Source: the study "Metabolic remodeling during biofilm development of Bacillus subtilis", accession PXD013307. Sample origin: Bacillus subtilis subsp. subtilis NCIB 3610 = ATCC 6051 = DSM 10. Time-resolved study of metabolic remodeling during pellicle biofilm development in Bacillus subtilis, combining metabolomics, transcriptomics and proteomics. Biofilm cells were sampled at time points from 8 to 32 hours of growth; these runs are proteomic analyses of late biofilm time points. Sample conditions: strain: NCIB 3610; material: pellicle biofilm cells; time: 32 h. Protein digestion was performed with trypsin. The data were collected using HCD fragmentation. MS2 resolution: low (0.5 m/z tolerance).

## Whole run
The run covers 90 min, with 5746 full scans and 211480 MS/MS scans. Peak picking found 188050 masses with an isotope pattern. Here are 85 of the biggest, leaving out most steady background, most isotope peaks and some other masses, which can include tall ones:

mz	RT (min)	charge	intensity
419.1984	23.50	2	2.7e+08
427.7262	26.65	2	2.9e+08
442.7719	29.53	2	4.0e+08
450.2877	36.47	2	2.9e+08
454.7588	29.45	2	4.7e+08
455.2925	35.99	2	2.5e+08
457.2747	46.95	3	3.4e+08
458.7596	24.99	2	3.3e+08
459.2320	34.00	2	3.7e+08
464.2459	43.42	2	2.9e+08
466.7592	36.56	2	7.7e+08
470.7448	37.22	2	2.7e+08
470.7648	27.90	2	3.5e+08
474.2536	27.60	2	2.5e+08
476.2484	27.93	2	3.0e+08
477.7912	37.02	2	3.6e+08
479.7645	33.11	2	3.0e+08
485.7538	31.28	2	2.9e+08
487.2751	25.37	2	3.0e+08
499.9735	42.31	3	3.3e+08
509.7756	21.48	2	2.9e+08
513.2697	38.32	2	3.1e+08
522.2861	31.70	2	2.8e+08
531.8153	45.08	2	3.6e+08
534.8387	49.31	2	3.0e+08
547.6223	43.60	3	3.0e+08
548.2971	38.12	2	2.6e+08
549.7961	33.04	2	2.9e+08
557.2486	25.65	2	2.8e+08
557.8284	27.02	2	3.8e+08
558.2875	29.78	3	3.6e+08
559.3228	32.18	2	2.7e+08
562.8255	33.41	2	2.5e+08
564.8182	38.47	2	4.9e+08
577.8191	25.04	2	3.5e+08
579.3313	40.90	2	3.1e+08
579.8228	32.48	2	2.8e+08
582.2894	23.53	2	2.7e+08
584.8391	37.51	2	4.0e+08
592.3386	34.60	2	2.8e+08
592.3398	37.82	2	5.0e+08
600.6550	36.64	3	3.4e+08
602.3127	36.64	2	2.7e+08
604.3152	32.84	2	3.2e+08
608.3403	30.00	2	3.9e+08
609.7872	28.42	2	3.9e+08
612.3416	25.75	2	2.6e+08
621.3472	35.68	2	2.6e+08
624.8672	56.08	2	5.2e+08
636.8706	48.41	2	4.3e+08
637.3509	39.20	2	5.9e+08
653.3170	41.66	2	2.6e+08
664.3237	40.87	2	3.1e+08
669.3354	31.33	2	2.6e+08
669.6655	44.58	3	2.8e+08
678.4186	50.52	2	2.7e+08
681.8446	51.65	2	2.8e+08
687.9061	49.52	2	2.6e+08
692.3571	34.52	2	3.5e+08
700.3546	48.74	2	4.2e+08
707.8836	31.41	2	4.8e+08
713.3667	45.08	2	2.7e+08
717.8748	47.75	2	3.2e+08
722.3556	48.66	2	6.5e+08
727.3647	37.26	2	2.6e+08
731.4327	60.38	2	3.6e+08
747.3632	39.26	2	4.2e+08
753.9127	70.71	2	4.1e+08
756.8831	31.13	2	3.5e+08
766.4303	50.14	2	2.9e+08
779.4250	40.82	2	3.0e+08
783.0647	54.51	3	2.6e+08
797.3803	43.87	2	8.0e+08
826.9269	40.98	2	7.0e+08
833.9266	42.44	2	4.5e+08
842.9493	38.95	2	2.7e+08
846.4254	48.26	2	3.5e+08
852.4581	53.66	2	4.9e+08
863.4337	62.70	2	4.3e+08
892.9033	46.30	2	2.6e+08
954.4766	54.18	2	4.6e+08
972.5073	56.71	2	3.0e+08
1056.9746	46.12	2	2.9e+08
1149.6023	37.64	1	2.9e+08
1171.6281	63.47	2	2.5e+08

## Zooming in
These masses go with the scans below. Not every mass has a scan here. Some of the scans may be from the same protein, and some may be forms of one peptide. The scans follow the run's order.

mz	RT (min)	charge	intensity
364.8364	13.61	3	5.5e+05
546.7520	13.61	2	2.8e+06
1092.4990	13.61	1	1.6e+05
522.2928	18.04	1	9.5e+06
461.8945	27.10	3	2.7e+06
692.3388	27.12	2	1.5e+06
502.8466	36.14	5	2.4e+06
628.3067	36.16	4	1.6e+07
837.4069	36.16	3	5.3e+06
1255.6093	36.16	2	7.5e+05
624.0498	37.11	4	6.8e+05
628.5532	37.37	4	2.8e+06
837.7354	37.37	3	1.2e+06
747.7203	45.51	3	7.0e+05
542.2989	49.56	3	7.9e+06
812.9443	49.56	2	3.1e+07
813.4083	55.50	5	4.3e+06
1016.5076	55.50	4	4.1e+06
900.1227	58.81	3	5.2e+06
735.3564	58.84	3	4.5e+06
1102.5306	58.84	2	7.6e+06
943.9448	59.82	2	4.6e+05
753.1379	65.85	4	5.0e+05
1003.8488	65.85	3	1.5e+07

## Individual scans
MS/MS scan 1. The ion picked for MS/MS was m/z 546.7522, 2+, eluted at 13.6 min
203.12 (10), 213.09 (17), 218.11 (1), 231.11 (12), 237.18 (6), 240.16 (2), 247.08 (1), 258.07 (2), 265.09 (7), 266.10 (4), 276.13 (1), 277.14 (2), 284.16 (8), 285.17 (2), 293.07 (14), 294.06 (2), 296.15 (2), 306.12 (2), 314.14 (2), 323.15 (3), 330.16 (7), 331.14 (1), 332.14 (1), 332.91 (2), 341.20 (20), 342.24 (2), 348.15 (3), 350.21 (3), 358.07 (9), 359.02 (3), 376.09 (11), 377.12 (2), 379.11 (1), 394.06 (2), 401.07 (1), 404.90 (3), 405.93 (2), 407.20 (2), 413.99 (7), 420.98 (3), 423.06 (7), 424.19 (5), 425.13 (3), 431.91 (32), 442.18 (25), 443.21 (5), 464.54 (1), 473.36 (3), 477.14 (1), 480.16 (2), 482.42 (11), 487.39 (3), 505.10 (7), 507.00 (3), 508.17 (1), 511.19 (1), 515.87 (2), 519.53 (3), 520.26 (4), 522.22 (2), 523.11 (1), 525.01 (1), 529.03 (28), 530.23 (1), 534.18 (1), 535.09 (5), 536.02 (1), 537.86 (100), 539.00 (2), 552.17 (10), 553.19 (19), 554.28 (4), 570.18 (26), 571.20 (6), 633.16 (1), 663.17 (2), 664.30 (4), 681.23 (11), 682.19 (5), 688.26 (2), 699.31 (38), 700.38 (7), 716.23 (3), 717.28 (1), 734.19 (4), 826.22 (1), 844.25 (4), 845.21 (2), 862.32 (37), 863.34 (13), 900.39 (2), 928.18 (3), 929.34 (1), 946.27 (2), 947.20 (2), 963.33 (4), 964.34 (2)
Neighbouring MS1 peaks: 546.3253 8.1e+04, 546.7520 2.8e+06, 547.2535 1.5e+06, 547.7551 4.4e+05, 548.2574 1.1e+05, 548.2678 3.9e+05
Fragment ions: 203.12 (a2); 213.09 (b2-18); 231.11 (b2); 284.16 (y2); 323.15 (y3-18); 341.20 (y3); 376.09 (b3-18); 394.06 (b3); 431.91 (y7^2); 442.18 (y4); 443.21 (y4 iso1); 482.42 (y8^2); 505.10 (b4-18); 537.86 (precursor-18^2); 552.17 (y5-18); 553.19 (y5-17); 554.28 (y5-17 iso1); 570.18 (y5); 571.20 (y5 iso1); 681.23 (y6-18); 699.31 (y6); 700.38 (y6 iso1); 734.19 (b6-18); 862.32 (y7); 863.34 (y7 iso1); 946.27 (b8); 947.20 (b8 iso1); 963.33 (y8); 964.34 (y8 iso1)
Candidate sequences:
1) ETYEQTGHK (99%)
Protein: 2,3-diketo-5-methylthiopentyl-1-phosphate enolase (mtnW, O31666)

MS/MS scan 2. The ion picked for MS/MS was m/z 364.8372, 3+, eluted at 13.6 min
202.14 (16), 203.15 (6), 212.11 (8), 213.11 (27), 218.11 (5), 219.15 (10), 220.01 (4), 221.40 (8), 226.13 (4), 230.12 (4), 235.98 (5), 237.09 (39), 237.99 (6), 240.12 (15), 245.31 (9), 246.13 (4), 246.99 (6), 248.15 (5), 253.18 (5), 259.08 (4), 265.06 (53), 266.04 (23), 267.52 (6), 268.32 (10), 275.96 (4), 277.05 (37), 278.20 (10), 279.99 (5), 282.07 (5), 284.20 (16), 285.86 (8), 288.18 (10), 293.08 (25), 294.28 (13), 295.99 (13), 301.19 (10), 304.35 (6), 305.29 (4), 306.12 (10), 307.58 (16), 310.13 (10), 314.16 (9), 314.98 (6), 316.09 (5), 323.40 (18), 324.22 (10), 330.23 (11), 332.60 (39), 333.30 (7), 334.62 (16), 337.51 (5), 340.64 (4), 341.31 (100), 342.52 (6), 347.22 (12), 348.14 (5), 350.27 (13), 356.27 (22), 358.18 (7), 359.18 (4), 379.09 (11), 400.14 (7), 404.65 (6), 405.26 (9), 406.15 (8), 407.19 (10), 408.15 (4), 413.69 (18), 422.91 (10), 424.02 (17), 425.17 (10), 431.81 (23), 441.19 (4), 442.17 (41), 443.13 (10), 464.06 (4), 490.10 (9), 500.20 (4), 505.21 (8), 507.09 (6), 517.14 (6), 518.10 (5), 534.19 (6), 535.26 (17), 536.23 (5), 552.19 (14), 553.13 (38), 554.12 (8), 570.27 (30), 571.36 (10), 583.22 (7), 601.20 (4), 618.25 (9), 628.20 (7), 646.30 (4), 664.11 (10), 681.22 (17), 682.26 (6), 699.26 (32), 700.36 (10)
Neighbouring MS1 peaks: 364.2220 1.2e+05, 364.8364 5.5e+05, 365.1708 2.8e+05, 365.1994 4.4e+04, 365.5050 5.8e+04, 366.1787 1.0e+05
Same neutral mass as scan 1, at another charge and at about the same time. The peaks in common include that scan's y2, y3, y4, y5, y6 and y7^2.
Fragment ions: 284.20 (y2); 285.86 (y5^2); 341.31 (y3); 350.27 (y6^2); 405.26 (b7^2); 431.81 (y7^2); 442.17 (y4); 443.13 (y4 iso1); 570.27 (y5); 571.36 (y5 iso1); 699.26 (y6); 700.36 (y6 iso1)
Candidate sequences:
1) ETYEQTGHK (99%)
Protein: 2,3-diketo-5-methylthiopentyl-1-phosphate enolase (mtnW, O31666)

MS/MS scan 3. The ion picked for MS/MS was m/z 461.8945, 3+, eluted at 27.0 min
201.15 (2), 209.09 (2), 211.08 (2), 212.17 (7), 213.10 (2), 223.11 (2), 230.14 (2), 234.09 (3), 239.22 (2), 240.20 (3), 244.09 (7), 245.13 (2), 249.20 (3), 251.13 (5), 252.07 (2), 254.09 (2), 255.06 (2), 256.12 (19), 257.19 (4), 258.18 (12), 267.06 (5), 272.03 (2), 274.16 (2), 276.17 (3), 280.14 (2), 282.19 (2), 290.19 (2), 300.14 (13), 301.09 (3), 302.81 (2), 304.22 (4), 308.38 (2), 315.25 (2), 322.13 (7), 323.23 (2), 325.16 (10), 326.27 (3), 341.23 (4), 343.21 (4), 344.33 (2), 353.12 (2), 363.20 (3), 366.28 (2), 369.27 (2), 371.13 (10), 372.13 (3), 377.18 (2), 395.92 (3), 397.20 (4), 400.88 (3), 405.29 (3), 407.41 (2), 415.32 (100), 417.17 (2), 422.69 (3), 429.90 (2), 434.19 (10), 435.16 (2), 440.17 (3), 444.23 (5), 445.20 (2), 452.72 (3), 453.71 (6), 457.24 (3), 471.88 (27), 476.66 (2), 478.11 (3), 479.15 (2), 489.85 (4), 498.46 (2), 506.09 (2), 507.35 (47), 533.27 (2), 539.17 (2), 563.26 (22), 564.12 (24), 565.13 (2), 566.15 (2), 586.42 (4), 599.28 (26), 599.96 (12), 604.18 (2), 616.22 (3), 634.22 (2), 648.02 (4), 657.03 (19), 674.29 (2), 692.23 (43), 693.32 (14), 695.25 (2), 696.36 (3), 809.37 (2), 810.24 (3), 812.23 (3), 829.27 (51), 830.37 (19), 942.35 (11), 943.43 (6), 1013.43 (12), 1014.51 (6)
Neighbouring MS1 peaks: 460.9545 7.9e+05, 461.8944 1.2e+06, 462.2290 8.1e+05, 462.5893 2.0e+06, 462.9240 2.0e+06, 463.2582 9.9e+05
Fragment ions: 256.12 (y2-18); 258.18 (b3); 274.16 (y2); 353.12 (b4-18); 371.13 (b4); 372.13 (b4 iso1); 415.32 (y6^2); 417.17 (y3-17); 434.19 (y3); 435.16 (y3 iso1); 471.88 (y7^2); 507.35 (y8^2); 563.26 (y4); 564.12 (y9^2); 599.28 (y10^2); 657.03 (y11^2); 692.23 (y5); 693.32 (y5 iso1); 829.27 (y6); 830.37 (y6 iso1); 942.35 (y7); 943.43 (y7 iso1); 1013.43 (y8); 1014.51 (y8 iso1)
Candidate sequences:
1) ADALAIHEEC(cam)VR (99%)
Protein: 2,3-diketo-5-methylthiopentyl-1-phosphate enolase (mtnW, O31666)

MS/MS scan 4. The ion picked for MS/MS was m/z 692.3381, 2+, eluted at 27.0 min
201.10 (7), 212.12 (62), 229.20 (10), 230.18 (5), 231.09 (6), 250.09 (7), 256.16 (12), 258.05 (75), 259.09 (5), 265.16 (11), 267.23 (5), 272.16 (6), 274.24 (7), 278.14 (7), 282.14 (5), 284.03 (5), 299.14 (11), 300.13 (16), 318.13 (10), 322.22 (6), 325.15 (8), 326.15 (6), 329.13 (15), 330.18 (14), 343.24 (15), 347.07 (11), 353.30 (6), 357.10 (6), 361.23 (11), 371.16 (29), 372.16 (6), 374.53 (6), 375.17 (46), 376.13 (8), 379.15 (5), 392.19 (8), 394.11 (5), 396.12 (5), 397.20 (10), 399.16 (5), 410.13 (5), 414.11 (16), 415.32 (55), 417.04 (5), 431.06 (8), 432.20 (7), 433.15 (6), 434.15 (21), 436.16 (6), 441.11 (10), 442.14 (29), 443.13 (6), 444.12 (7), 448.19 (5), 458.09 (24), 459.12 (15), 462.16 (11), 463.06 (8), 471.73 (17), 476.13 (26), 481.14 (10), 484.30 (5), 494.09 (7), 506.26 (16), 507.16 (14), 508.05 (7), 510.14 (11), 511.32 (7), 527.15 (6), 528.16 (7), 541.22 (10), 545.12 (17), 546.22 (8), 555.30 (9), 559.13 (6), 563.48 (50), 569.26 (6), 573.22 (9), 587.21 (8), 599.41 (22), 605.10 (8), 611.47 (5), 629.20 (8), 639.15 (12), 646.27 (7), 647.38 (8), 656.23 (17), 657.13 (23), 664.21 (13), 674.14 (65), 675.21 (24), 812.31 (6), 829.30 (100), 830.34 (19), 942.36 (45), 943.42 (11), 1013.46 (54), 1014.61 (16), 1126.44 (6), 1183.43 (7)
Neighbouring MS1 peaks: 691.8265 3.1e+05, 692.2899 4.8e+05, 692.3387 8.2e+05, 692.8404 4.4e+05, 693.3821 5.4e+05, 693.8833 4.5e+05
Same neutral mass as scan 3, in a different charge state and at about the same time. Recurring here: that scan's y2, y3, y6, y6^2, y7, y7^2, y8 and y10^2.
Fragment ions: 256.16 (y2-18); 258.05 (b3); 274.24 (y2); 343.24 (a4); 371.16 (b4); 372.16 (b4 iso1); 414.11 (a5); 415.32 (y6^2); 417.04 (y3-17); 434.15 (y3); 442.14 (b5); 443.13 (b5 iso1); 471.73 (y7^2); 555.30 (b6); 599.41 (y10^2); 812.31 (y6-17); 829.30 (y6); 830.34 (y6 iso1); 942.36 (y7); 943.42 (y7 iso1); 1013.46 (y8); 1014.61 (y8 iso1); 1126.44 (y9)
Candidate sequences:
1) ADALAIHEEC(cam)VR (99%)
Protein: 2,3-diketo-5-methylthiopentyl-1-phosphate enolase (mtnW, O31666)

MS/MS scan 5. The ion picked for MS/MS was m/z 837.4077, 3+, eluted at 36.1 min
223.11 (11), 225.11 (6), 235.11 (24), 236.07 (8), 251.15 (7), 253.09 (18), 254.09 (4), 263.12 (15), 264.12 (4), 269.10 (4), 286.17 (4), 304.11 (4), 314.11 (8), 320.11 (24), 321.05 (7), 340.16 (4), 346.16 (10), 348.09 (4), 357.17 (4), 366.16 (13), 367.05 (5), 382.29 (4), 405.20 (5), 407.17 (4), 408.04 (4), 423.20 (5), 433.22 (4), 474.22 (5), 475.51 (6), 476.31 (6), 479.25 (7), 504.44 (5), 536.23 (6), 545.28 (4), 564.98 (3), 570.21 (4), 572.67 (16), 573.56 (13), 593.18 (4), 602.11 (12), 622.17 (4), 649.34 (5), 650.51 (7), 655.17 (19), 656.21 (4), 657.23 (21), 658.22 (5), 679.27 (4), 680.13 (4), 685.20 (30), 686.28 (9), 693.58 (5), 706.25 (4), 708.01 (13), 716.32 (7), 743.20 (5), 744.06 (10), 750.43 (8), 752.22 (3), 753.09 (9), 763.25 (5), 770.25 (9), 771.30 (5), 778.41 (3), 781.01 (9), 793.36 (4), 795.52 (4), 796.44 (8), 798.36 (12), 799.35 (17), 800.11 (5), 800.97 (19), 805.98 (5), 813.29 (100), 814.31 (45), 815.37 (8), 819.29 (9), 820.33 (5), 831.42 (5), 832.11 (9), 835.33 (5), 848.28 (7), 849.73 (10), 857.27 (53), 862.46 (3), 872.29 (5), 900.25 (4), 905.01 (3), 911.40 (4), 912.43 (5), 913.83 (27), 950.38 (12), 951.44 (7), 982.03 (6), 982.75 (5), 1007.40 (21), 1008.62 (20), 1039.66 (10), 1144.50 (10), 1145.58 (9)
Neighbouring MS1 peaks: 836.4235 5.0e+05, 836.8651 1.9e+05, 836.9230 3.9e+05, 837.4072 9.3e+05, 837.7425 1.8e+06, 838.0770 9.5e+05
Fragment ions: 235.11 (a2); 263.12 (b2); 320.11 (b3); 346.16 (y4); 433.22 (b4); 474.22 (y5); 545.28 (y6); 572.67 (y12^2); 602.11 (y7); 655.17 (y21^3); 657.23 (a6); 679.27 (y15^2); 685.20 (b6); 686.28 (b6 iso1); 708.01 (y16^2); 716.32 (y8); 781.01 (b16^2); 798.36 (b7); 813.29 (y9); 814.31 (y9 iso1); 849.73 (b17^2); 857.27 (y19^2); 911.40 (b8); 913.83 (y20^2); 950.38 (y10); 951.44 (y10 iso1); 982.03 (y21^2); 1007.40 (y11); 1039.66 (y22^2); 1144.50 (y12); 1145.58 (y12 iso1)
Candidate sequences:
1) DFGIDHIINAGGGVHGHPNGAQGGGR (99%)
Protein: 2,3-diketo-5-methylthiopentyl-1-phosphate enolase (mtnW, O31666)

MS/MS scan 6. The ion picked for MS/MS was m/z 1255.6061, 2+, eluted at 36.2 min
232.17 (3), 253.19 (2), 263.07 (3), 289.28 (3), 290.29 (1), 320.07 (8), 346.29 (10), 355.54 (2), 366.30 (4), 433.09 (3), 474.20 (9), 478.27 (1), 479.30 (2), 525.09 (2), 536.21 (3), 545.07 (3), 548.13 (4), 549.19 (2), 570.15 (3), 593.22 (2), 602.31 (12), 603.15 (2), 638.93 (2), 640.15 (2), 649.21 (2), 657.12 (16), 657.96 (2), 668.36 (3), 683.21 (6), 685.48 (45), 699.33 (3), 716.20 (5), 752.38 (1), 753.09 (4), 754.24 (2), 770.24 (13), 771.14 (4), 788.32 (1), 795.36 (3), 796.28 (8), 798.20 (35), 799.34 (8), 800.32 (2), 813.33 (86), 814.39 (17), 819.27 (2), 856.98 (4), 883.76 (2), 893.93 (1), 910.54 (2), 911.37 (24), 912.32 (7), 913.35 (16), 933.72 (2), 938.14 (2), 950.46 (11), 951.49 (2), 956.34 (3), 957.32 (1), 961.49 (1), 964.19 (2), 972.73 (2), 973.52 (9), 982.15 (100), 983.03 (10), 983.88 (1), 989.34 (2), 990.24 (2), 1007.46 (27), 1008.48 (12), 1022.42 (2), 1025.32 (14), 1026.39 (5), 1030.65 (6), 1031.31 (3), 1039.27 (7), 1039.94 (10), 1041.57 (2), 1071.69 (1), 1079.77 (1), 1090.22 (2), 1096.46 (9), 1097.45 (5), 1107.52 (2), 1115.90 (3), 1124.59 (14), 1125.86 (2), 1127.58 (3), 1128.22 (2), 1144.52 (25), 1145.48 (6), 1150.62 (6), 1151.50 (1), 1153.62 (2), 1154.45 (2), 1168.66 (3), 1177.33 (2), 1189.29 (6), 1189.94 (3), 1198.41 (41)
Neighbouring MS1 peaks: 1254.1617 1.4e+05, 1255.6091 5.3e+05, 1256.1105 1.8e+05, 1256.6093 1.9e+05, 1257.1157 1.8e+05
The same neutral mass as scan 5, at another charge and at about the same time. Shared peaks include that scan's y8, y9, y10, y12, y19^2, y20^2, y21^2 and y22^2.
Fragment ions: 232.17 (y2); 263.07 (b2); 320.07 (b3); 346.29 (y4); 433.09 (b4); 474.20 (y5); 548.13 (b5); 602.31 (y7); 603.15 (y7 iso1); 699.33 (y8-17); 716.20 (y8); 795.36 (y9-18); 796.28 (y9-17); 798.20 (b7); 799.34 (b7 iso1); 813.33 (y9); 814.39 (y9 iso1); 856.98 (y19^2); 911.37 (b8); 912.32 (b8 iso1); 913.35 (y20^2); 950.46 (y10); 951.49 (y10 iso1); 982.15 (y21^2); 1007.46 (y11 or b9-18); 1025.32 (b9); 1026.39 (b9 iso1); 1039.94 (y22^2); 1096.46 (b10); 1097.45 (b10 iso1); 1124.59 (y24^2); 1144.52 (y12); 1145.48 (y12 iso1); 1153.62 (b11); 1198.41 (y25^2)
Candidate sequences:
1) DFGIDHIINAGGGVHGHPNGAQGGGR (99%)
Protein: 2,3-diketo-5-methylthiopentyl-1-phosphate enolase (mtnW, O31666)

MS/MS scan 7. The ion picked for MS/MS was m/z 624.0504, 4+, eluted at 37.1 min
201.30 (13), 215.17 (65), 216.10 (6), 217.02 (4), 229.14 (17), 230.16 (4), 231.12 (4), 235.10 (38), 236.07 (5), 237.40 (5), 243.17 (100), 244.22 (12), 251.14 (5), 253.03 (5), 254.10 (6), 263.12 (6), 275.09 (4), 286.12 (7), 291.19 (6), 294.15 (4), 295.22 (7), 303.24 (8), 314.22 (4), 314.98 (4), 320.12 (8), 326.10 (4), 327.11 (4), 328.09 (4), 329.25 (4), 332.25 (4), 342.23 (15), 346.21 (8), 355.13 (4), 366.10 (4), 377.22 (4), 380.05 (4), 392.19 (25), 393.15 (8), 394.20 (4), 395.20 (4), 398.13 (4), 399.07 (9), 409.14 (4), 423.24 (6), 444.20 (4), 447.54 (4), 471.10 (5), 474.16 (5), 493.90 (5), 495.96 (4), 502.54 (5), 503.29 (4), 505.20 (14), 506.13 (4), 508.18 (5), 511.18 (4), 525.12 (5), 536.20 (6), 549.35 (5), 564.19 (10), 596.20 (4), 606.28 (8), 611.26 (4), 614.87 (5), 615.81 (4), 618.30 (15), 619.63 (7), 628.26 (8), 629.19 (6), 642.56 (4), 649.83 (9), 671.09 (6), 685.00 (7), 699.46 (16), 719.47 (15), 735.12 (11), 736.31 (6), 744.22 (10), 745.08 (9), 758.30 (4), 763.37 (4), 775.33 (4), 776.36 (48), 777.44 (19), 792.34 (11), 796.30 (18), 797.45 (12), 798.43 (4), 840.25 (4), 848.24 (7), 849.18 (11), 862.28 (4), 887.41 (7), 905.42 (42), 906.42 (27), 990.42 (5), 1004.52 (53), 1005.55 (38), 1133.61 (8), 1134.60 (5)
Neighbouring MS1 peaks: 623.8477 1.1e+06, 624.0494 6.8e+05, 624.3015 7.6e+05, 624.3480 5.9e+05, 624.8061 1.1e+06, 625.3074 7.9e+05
Fragment ions: nothing assigned
Candidate sequences: no peptide assigned

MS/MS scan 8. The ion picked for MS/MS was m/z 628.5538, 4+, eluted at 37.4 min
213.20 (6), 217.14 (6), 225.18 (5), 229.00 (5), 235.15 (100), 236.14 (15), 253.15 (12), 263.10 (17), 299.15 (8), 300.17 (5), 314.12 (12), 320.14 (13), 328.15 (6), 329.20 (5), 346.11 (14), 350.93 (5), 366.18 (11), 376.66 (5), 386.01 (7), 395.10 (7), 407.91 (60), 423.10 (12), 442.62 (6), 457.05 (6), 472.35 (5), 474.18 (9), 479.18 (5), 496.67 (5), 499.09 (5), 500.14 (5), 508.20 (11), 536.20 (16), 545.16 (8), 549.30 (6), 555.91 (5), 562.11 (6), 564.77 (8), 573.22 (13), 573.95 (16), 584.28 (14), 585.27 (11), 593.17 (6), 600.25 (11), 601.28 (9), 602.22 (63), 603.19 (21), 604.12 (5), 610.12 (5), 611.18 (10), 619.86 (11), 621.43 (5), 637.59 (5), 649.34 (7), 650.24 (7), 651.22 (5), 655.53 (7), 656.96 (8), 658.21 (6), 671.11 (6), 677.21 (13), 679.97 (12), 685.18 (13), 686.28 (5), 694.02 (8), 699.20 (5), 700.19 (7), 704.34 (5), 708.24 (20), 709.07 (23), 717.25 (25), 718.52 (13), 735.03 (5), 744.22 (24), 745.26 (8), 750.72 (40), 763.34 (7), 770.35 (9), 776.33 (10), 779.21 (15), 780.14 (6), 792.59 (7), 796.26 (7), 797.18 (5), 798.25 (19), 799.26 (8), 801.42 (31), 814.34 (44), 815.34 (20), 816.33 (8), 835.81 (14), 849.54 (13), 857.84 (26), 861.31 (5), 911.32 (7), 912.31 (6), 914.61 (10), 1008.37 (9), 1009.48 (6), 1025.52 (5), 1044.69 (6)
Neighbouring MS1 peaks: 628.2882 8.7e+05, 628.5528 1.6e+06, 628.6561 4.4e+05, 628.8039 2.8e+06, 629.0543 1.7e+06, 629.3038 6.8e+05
Compared with scan 5, the neutral mass is about 0.98 Da heavier. Recurring here: scan 5's b7, b8, b17^2, y4, y5, y6, y7 and y16^2.
Fragment ions: 235.15 (a2); 263.10 (b2); 320.14 (b3); 328.15 (y4-18); 346.11 (y4); 407.91 (y9^2); 474.18 (y5); 545.16 (y6); 573.22 (y12^2); 584.28 (y7-18); 602.22 (y7); 603.19 (y7 iso1); 679.97 (y15^2 or b21^3); 685.18 (b6); 686.28 (b6 iso1); 708.24 (y16^2); 717.25 (y8); 750.72 (y24^3); 770.35 (a7); 796.26 (y9-18); 798.25 (b7); 799.26 (b7 iso1); 814.34 (y9); 815.34 (y9 iso1); 849.54 (b17^2); 857.84 (y19^2); 911.32 (b8); 1008.37 (y11); 1009.48 (y11 iso1); 1025.52 (b9)
Candidate sequences:
1) DFGIDHIINAGGGVHGHPN(deam)GAQGGGR (98%)
Protein: 2,3-diketo-5-methylthiopentyl-1-phosphate enolase (mtnW, O31666)

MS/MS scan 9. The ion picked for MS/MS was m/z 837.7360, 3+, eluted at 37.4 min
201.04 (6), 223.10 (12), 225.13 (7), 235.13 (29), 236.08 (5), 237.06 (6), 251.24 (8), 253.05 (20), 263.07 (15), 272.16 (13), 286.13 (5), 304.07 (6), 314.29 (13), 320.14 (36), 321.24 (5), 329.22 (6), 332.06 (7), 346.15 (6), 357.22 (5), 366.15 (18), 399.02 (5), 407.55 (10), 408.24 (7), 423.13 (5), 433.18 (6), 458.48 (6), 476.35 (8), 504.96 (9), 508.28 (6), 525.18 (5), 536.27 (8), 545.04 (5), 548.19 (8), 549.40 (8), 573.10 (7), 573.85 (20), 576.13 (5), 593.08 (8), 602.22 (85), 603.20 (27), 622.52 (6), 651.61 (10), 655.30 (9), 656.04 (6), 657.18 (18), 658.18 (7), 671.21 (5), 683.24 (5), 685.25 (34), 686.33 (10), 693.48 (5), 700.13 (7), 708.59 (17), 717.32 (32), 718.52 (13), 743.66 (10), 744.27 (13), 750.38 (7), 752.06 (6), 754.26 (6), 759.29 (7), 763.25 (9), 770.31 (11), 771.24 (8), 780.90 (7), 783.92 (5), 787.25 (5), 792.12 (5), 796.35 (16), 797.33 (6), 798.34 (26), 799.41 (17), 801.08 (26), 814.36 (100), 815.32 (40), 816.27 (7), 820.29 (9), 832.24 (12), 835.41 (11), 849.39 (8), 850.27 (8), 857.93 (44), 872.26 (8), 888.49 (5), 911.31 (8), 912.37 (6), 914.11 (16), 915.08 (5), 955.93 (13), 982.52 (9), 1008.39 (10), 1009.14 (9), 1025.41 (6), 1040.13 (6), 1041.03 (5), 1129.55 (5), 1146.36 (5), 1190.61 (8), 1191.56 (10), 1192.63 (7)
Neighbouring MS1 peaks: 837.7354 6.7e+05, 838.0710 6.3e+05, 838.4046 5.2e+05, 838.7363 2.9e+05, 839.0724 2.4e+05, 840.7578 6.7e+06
The same neutral mass as scan 8, at another charge and at about the same time. The peaks in common include that scan's b9, b17^2, y4, y7, y8, y9, y11 and y16^2.
Fragment ions: 235.13 (a2); 263.07 (b2); 320.14 (b3); 346.15 (y4); 433.18 (b4); 476.35 (y10^2); 548.19 (b5); 602.22 (y7); 603.20 (y7 iso1); 651.61 (y14^2); 655.30 (y21^3); 685.25 (b6); 686.33 (b6 iso1); 708.59 (y16^2); 717.32 (y8); 718.52 (y8 iso1); 770.31 (a7); 780.90 (b16^2); 796.35 (y9-18); 798.34 (b7); 799.41 (b7 iso1); 801.08 (y18^2); 814.36 (y9); 815.32 (y9 iso1); 849.39 (b17^2); 914.11 (y20^2); 955.93 (b19^2); 982.52 (y21^2); 1008.39 (y11); 1025.41 (b9); 1040.13 (y22^2)
Candidate sequences:
1) DFGIDHIINAGGGVHGHPN(deam)GAQGGGR (95%)
Protein: 2,3-diketo-5-methylthiopentyl-1-phosphate enolase (mtnW, O31666)

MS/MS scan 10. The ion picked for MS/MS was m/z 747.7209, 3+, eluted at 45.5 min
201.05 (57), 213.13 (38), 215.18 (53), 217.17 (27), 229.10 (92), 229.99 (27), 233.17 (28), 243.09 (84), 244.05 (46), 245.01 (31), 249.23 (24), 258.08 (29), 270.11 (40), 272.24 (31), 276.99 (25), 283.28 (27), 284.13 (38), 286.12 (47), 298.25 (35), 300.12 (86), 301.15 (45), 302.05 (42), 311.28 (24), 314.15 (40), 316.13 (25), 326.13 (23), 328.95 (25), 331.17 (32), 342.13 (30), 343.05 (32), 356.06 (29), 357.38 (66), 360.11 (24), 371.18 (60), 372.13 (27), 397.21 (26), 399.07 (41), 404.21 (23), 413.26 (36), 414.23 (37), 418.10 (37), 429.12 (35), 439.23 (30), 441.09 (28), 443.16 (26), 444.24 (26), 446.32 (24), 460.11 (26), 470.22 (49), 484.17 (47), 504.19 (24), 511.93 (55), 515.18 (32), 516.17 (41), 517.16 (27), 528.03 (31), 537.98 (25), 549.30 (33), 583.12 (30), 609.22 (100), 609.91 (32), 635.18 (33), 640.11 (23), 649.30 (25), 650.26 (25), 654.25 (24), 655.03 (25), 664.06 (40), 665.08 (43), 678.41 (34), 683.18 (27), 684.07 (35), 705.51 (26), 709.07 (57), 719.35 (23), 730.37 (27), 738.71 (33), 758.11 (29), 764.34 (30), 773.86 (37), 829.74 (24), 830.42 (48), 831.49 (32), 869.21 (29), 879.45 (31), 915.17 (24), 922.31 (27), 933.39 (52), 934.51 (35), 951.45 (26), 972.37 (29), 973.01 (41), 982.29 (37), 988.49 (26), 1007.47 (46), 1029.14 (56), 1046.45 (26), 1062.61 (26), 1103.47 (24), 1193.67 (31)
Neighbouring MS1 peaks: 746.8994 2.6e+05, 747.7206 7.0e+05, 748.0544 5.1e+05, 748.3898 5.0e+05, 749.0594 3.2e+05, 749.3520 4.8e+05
Fragment ions: 270.11 (a3); 298.25 (b3); 413.26 (b4); 484.17 (b5); 516.17 (y13^3); 609.22 (y10^2); 635.18 (y5); 709.07 (y12^2); 773.86 (y13^2); 879.45 (y15^2); 915.17 (y16^2); 972.37 (y17^2); 1007.47 (y8); 1029.14 (y18^2); 1103.47 (y9-17 or b11-18)
Candidate sequences:
1) AIIDAVLEAQPIDEKAEQC(cam)K (99%)
Protein: 2,3-diketo-5-methylthiopentyl-1-phosphate enolase (mtnW, O31666)

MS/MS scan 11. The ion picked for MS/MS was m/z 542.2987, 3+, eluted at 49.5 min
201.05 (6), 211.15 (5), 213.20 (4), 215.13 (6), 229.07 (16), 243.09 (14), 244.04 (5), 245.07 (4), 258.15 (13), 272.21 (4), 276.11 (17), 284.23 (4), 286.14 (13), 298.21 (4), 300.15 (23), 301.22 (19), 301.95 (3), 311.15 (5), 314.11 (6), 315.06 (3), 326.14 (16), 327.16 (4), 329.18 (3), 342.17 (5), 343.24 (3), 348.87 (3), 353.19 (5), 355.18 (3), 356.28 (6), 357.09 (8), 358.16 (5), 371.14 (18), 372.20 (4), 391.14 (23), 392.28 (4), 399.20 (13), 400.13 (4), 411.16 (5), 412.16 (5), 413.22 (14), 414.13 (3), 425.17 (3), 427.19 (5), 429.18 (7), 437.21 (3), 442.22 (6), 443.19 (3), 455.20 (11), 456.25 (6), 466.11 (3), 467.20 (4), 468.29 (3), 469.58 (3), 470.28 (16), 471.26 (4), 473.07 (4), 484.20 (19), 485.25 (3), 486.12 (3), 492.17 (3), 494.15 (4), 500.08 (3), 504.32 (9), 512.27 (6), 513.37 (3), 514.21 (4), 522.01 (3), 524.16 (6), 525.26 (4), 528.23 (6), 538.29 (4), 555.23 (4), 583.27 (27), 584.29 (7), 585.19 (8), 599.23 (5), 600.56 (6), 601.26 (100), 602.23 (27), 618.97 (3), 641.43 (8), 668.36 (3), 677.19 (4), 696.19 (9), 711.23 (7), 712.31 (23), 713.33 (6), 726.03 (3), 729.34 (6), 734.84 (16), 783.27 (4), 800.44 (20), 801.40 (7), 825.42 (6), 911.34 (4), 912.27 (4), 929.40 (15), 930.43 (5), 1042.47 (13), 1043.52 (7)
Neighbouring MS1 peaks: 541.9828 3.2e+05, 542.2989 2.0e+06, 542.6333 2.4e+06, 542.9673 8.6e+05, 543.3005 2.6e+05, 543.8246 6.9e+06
Against scan 10, this peptide measures about 616.27 Da lighter. Shared peaks include that scan's b3, b4 and b5. Moved by the same mass: that scan's y8 to 391.14 (y3 here).
Fragment ions: 258.15 (y2-18); 276.11 (y2); 298.21 (b3); 391.14 (y3); 392.28 (y3 iso1); 413.22 (b4); 414.13 (b4 iso1); 484.20 (b5); 485.25 (b5 iso1); 583.27 (b6); 601.26 (y5); 602.23 (y5 iso1); 729.34 (y6); 800.44 (y7); 801.40 (y7 iso1); 825.42 (b8); 929.40 (y8); 930.43 (y8 iso1); 1042.47 (y9); 1043.52 (y9 iso1)
Candidate sequences:
1) AIIDAVLEAQPIDEK (99%)
Protein: 2,3-diketo-5-methylthiopentyl-1-phosphate enolase (mtnW, O31666)

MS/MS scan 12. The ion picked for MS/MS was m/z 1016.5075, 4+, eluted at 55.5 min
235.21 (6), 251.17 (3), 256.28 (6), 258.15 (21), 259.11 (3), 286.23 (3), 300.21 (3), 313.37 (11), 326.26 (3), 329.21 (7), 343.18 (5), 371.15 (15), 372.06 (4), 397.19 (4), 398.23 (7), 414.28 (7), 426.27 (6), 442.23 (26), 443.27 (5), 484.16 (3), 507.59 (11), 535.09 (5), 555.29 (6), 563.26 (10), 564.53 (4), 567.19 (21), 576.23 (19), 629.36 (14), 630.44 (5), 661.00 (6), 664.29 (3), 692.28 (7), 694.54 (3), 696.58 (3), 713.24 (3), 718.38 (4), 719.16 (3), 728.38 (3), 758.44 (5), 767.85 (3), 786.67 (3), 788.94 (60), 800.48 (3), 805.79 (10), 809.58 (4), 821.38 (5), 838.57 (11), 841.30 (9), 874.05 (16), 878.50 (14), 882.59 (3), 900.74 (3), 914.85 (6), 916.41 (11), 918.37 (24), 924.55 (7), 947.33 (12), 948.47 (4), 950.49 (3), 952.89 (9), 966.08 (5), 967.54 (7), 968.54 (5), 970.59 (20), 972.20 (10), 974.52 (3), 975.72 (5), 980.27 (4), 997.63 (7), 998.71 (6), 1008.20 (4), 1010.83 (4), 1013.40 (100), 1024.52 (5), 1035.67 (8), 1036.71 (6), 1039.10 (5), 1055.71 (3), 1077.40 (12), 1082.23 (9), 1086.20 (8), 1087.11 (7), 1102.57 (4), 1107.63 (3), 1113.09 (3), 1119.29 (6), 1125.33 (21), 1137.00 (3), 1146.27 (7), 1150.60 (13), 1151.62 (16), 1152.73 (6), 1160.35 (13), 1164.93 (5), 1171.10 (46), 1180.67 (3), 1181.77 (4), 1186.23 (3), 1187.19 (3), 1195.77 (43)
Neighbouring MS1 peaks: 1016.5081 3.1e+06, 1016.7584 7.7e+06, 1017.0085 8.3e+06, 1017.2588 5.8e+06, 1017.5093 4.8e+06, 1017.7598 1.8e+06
Relative to scan 4, this peptide measures about 2679.34 Da heavier. Recurring here: that scan's b3, b4, b5 and b6.
Fragment ions: 258.15 (b3); 371.15 (b4); 372.06 (b4 iso1); 442.23 (b5); 443.27 (b5 iso1); 555.29 (b6); 629.36 (y5); 630.44 (y5 iso1); 692.28 (b7); 728.38 (y6); 821.38 (b8); 916.41 (y8); 947.33 (y18^2); 950.49 (b9); 997.63 (y19^2); 1013.40 (y9); 1035.67 (b18^2); 1086.20 (b19^2); 1150.60 (y10)
Candidate sequences:
1) ADALAIHEEC(cam)VREDAFNQTFAVPSAGIHPGMVPLLMR (99%)
Protein: 2,3-diketo-5-methylthiopentyl-1-phosphate enolase (mtnW, O31666)

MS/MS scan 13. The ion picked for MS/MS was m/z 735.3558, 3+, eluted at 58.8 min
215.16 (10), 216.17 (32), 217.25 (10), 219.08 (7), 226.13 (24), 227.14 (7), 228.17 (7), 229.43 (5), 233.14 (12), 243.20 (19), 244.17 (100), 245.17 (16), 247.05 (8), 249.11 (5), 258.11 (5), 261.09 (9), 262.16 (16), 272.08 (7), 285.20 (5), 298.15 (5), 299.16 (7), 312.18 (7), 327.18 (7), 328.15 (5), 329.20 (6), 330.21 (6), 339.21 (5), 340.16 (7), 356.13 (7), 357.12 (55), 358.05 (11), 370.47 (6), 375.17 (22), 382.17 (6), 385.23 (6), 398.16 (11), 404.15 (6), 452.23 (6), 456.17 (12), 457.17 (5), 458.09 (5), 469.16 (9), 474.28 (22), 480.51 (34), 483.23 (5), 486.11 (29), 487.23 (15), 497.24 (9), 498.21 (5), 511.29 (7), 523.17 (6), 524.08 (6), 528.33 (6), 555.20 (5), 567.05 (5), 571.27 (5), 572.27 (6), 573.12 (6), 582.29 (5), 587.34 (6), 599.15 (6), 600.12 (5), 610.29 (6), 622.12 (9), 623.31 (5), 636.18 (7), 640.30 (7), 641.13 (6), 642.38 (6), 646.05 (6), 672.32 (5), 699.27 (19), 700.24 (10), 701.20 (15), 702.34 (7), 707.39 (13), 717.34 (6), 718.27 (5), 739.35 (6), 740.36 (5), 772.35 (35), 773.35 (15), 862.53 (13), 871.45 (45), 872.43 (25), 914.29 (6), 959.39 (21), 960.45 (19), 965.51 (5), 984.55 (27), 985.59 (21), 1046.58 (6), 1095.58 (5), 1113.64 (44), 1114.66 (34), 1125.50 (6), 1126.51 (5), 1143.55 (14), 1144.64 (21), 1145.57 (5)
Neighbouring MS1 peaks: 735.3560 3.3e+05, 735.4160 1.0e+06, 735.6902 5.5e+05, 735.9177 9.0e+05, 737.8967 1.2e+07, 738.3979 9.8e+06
Fragment ions: 272.08 (y2); 385.23 (y3); 452.23 (b4); 456.17 (y4); 457.17 (y4 iso1); 480.51 (y9^2); 567.05 (b5); 572.27 (y11^2); 642.38 (y6); 699.27 (y7); 700.24 (y7 iso1); 862.53 (y8); 914.29 (b8); 959.39 (y9); 1046.58 (y10); 1143.55 (y11)
Candidate sequences:
1) YC(cam)GADFSLFPSPYGSVALPR (90%)
Protein: 2,3-diketo-5-methylthiopentyl-1-phosphate enolase (mtnW, O31666)

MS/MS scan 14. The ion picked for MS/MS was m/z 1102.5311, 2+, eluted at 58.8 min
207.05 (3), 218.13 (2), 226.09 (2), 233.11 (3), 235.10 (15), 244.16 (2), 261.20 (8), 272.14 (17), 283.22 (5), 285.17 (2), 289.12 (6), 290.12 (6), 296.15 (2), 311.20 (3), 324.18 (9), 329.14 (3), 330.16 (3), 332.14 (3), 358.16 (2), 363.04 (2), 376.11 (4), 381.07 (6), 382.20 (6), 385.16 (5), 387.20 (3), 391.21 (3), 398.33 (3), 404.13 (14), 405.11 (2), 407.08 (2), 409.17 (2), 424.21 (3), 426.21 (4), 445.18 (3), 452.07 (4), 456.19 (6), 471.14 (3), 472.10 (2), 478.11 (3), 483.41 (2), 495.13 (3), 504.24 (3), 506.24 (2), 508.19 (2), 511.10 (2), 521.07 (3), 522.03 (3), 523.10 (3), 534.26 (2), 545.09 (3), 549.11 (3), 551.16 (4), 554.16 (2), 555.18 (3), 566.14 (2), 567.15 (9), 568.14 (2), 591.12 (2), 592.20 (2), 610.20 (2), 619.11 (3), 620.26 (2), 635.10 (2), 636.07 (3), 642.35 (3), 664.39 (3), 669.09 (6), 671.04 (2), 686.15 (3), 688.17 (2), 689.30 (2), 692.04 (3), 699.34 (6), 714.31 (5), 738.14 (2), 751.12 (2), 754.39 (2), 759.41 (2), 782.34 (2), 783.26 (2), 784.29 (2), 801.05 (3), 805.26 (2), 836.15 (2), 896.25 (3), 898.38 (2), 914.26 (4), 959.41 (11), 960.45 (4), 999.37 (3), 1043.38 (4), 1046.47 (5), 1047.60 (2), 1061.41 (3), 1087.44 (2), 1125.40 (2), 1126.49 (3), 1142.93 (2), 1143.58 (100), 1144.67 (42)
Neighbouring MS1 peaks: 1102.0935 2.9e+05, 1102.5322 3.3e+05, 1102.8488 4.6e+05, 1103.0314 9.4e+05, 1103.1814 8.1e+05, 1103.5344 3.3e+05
Same neutral mass as scan 13, at another charge and at about the same time. Recurring here: that scan's y2, y3, y4, y6, y7, y9, y10 and y11.
Fragment ions: 272.14 (y2); 324.18 (b2); 363.04 (b3-18); 381.07 (b3); 385.16 (y3); 452.07 (b4); 456.19 (y4); 549.11 (b5-18); 567.15 (b5); 568.14 (b5 iso1); 642.35 (y6); 686.15 (a6); 699.34 (y7); 783.26 (b7-18); 896.25 (b8-18); 914.26 (b8); 959.41 (y9); 960.45 (y9 iso1); 1043.38 (b9-18); 1046.47 (y10); 1047.60 (y10 iso1); 1061.41 (b9); 1126.49 (y11-17); 1143.58 (y11); 1144.67 (y11 iso1)
Candidate sequences:
1) YC(cam)GADFSLFPSPYGSVALPR (99%)
Protein: 2,3-diketo-5-methylthiopentyl-1-phosphate enolase (mtnW, O31666)

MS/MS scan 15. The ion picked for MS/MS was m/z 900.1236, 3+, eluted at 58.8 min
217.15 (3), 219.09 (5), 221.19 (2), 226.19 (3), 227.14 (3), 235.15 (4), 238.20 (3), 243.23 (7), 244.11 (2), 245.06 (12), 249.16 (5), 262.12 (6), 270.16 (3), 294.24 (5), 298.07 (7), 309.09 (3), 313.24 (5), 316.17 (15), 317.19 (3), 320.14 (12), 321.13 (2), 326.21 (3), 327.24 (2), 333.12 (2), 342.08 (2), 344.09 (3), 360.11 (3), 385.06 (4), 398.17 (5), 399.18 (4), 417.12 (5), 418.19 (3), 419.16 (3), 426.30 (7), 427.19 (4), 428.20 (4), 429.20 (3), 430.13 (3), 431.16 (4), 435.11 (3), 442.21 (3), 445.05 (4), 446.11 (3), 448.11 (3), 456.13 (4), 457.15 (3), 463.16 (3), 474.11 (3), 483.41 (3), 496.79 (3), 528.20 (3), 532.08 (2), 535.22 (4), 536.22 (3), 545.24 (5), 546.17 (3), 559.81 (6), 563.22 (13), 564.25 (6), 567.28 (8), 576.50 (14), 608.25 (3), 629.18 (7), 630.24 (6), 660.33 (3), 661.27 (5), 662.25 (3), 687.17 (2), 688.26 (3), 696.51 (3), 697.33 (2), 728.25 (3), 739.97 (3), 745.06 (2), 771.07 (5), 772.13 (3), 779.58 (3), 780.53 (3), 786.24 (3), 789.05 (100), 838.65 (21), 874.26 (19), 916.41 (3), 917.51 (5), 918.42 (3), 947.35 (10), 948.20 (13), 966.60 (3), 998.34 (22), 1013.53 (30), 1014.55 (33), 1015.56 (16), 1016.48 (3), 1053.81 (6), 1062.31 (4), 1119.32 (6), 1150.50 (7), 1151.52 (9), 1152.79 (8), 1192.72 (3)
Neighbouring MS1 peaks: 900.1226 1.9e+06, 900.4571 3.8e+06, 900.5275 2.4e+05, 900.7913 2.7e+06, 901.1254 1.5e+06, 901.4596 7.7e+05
Against scan 12, this peptide measures about 1364.65 Da lighter. The peaks in common include that scan's y8, y9, y10 and y18^2.
Fragment ions: 245.06 (b2); 316.17 (b3); 419.16 (y3); 463.16 (b4); 916.41 (y8); 947.35 (y18^2); 1013.53 (y9); 1150.50 (y10)
Candidate sequences:
1) EDAFNQTFAVPSAGIHPGMVPLLMR (99%)
Protein: 2,3-diketo-5-methylthiopentyl-1-phosphate enolase (mtnW, O31666)

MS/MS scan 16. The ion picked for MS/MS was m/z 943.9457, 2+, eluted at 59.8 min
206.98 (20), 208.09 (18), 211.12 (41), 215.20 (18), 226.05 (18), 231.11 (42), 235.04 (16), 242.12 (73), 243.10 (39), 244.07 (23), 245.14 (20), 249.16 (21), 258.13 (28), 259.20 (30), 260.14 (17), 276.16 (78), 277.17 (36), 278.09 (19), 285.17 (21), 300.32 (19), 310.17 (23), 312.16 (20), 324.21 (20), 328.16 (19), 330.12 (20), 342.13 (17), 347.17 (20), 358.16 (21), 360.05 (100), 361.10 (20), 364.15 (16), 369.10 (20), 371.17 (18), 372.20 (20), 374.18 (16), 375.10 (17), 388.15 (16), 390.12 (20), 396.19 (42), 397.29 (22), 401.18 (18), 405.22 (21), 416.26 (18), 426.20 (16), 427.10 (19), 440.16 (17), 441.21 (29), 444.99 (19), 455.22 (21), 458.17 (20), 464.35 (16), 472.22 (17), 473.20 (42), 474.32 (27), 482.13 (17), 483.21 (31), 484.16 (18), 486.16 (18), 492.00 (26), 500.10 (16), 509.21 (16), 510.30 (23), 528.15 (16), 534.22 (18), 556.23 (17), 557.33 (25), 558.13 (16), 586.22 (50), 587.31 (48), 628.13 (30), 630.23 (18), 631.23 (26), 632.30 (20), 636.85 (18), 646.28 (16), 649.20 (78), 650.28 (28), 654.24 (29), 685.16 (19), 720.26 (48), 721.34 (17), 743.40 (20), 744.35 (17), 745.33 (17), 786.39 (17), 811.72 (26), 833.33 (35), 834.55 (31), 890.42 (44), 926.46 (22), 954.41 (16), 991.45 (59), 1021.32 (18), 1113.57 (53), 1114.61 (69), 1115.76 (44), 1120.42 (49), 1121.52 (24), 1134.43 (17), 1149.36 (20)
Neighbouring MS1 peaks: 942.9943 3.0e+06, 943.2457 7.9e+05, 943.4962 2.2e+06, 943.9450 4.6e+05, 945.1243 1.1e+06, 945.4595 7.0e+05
Fragment ions: 231.11 (b2); 258.13 (y2-18); 276.16 (y2); 342.13 (b3-18); 360.05 (b3); 361.10 (b3 iso1); 388.15 (y3-17); 405.22 (y3); 455.22 (b4-18); 473.20 (b4); 534.22 (y4-18); 649.20 (y5); 650.28 (y5 iso1); 720.26 (y6); 721.34 (y6 iso1); 833.33 (y7); 890.42 (y8); 991.45 (y9); 1120.42 (y10); 1121.52 (y10 iso1); 1149.36 (b10-18)
Candidate sequences:
1) DDEIFFETGLAPFETR (99%)
Protein: 2,3-diketo-5-methylthiopentyl-1-phosphate enolase (mtnW, O31666)

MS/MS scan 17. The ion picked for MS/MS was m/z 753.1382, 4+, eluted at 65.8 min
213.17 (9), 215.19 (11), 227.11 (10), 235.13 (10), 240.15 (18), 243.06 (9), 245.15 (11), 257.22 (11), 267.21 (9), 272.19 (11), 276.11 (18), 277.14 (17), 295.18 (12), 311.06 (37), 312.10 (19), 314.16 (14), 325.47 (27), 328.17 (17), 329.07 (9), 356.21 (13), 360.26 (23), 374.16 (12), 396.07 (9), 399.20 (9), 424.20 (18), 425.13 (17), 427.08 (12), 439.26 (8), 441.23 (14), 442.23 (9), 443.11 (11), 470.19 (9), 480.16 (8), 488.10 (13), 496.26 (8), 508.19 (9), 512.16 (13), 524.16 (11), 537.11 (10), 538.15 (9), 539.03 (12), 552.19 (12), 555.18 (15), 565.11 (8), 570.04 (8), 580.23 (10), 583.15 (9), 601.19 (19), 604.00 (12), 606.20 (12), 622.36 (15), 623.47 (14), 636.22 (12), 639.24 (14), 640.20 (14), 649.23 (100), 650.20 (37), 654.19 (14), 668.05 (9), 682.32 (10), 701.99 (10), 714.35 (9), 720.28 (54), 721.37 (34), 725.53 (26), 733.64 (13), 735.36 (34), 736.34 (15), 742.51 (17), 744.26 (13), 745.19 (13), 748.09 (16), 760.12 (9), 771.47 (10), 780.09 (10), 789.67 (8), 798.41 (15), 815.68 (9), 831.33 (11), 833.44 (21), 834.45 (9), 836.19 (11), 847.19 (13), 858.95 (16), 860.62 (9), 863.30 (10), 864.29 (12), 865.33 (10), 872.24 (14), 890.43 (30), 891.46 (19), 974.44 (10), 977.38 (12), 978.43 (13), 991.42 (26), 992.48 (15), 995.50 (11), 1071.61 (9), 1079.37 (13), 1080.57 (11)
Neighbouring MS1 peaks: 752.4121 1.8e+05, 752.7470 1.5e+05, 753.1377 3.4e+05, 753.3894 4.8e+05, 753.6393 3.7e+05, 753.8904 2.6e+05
Relative to scan 16, the neutral mass is about 1122.65 Da heavier. The peaks in common include scan 16's y2, y5, y6, y7, y8 and y9.
Fragment ions: 276.11 (y2); 311.06 (b3-17); 328.17 (b3); 424.20 (b4-17); 441.23 (b4); 480.16 (b5-18); 552.19 (y4); 555.18 (b6); 649.23 (y5); 650.20 (y5 iso1); 654.19 (b7); 720.28 (y6); 798.41 (b15^2); 833.44 (y7); 834.45 (y7 iso1); 890.43 (y8); 891.46 (y8 iso1); 974.44 (y9-17); 978.43 (b10-17); 991.42 (y9); 992.48 (y9 iso1); 995.50 (b10)
Candidate sequences:
1) QQALGGVDLIKDDEIFFETGLAPFETR (99%)
Protein: 2,3-diketo-5-methylthiopentyl-1-phosphate enolase (mtnW, O31666)

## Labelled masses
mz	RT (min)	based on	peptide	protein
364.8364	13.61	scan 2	ETYEQTGHK	mtnW
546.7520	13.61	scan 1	ETYEQTGHK	mtnW
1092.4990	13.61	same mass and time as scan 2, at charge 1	ETYEQTGHK	mtnW
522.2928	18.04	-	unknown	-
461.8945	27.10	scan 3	ADALAIHEEC(cam)VR	mtnW
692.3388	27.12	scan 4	ADALAIHEEC(cam)VR	mtnW
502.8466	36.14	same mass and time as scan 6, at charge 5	DFGIDHIINAGGGVHGHPNGAQGGGR	mtnW
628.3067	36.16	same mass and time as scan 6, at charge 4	DFGIDHIINAGGGVHGHPNGAQGGGR	mtnW
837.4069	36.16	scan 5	DFGIDHIINAGGGVHGHPNGAQGGGR	mtnW
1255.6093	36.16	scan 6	DFGIDHIINAGGGVHGHPNGAQGGGR	mtnW
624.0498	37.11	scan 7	unknown	-
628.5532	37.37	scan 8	DFGIDHIINAGGGVHGHPN(deam)GAQGGGR	mtnW
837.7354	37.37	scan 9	DFGIDHIINAGGGVHGHPN(deam)GAQGGGR	mtnW
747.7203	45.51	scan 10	AIIDAVLEAQPIDEKAEQC(cam)K	mtnW
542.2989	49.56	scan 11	AIIDAVLEAQPIDEK	mtnW
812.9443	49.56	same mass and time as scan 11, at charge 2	AIIDAVLEAQPIDEK	mtnW
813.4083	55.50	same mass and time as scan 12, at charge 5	ADALAIHEEC(cam)VREDAFNQTFAVPSAGIHPGMVPLLMR	mtnW
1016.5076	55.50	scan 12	ADALAIHEEC(cam)VREDAFNQTFAVPSAGIHPGMVPLLMR	mtnW
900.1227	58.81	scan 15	EDAFNQTFAVPSAGIHPGMVPLLMR	mtnW
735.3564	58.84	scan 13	YC(cam)GADFSLFPSPYGSVALPR	mtnW
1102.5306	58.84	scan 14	YC(cam)GADFSLFPSPYGSVALPR	mtnW
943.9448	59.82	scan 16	DDEIFFETGLAPFETR	mtnW
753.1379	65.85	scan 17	QQALGGVDLIKDDEIFFETGLAPFETR	mtnW
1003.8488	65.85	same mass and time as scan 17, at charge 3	QQALGGVDLIKDDEIFFETGLAPFETR	mtnW

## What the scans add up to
- Scans 1, 2, 3, 4, 5, 6, 8, 9, 10, 11, 12, 13, 14, 15, 16 and 17: 10 peptides of 2,3-diketo-5-methylthiopentyl-1-phosphate enolase (mtnW, O31666). These scans cover residues 157-183, 193-201, 285-367 and 371-390 of its 405 residues.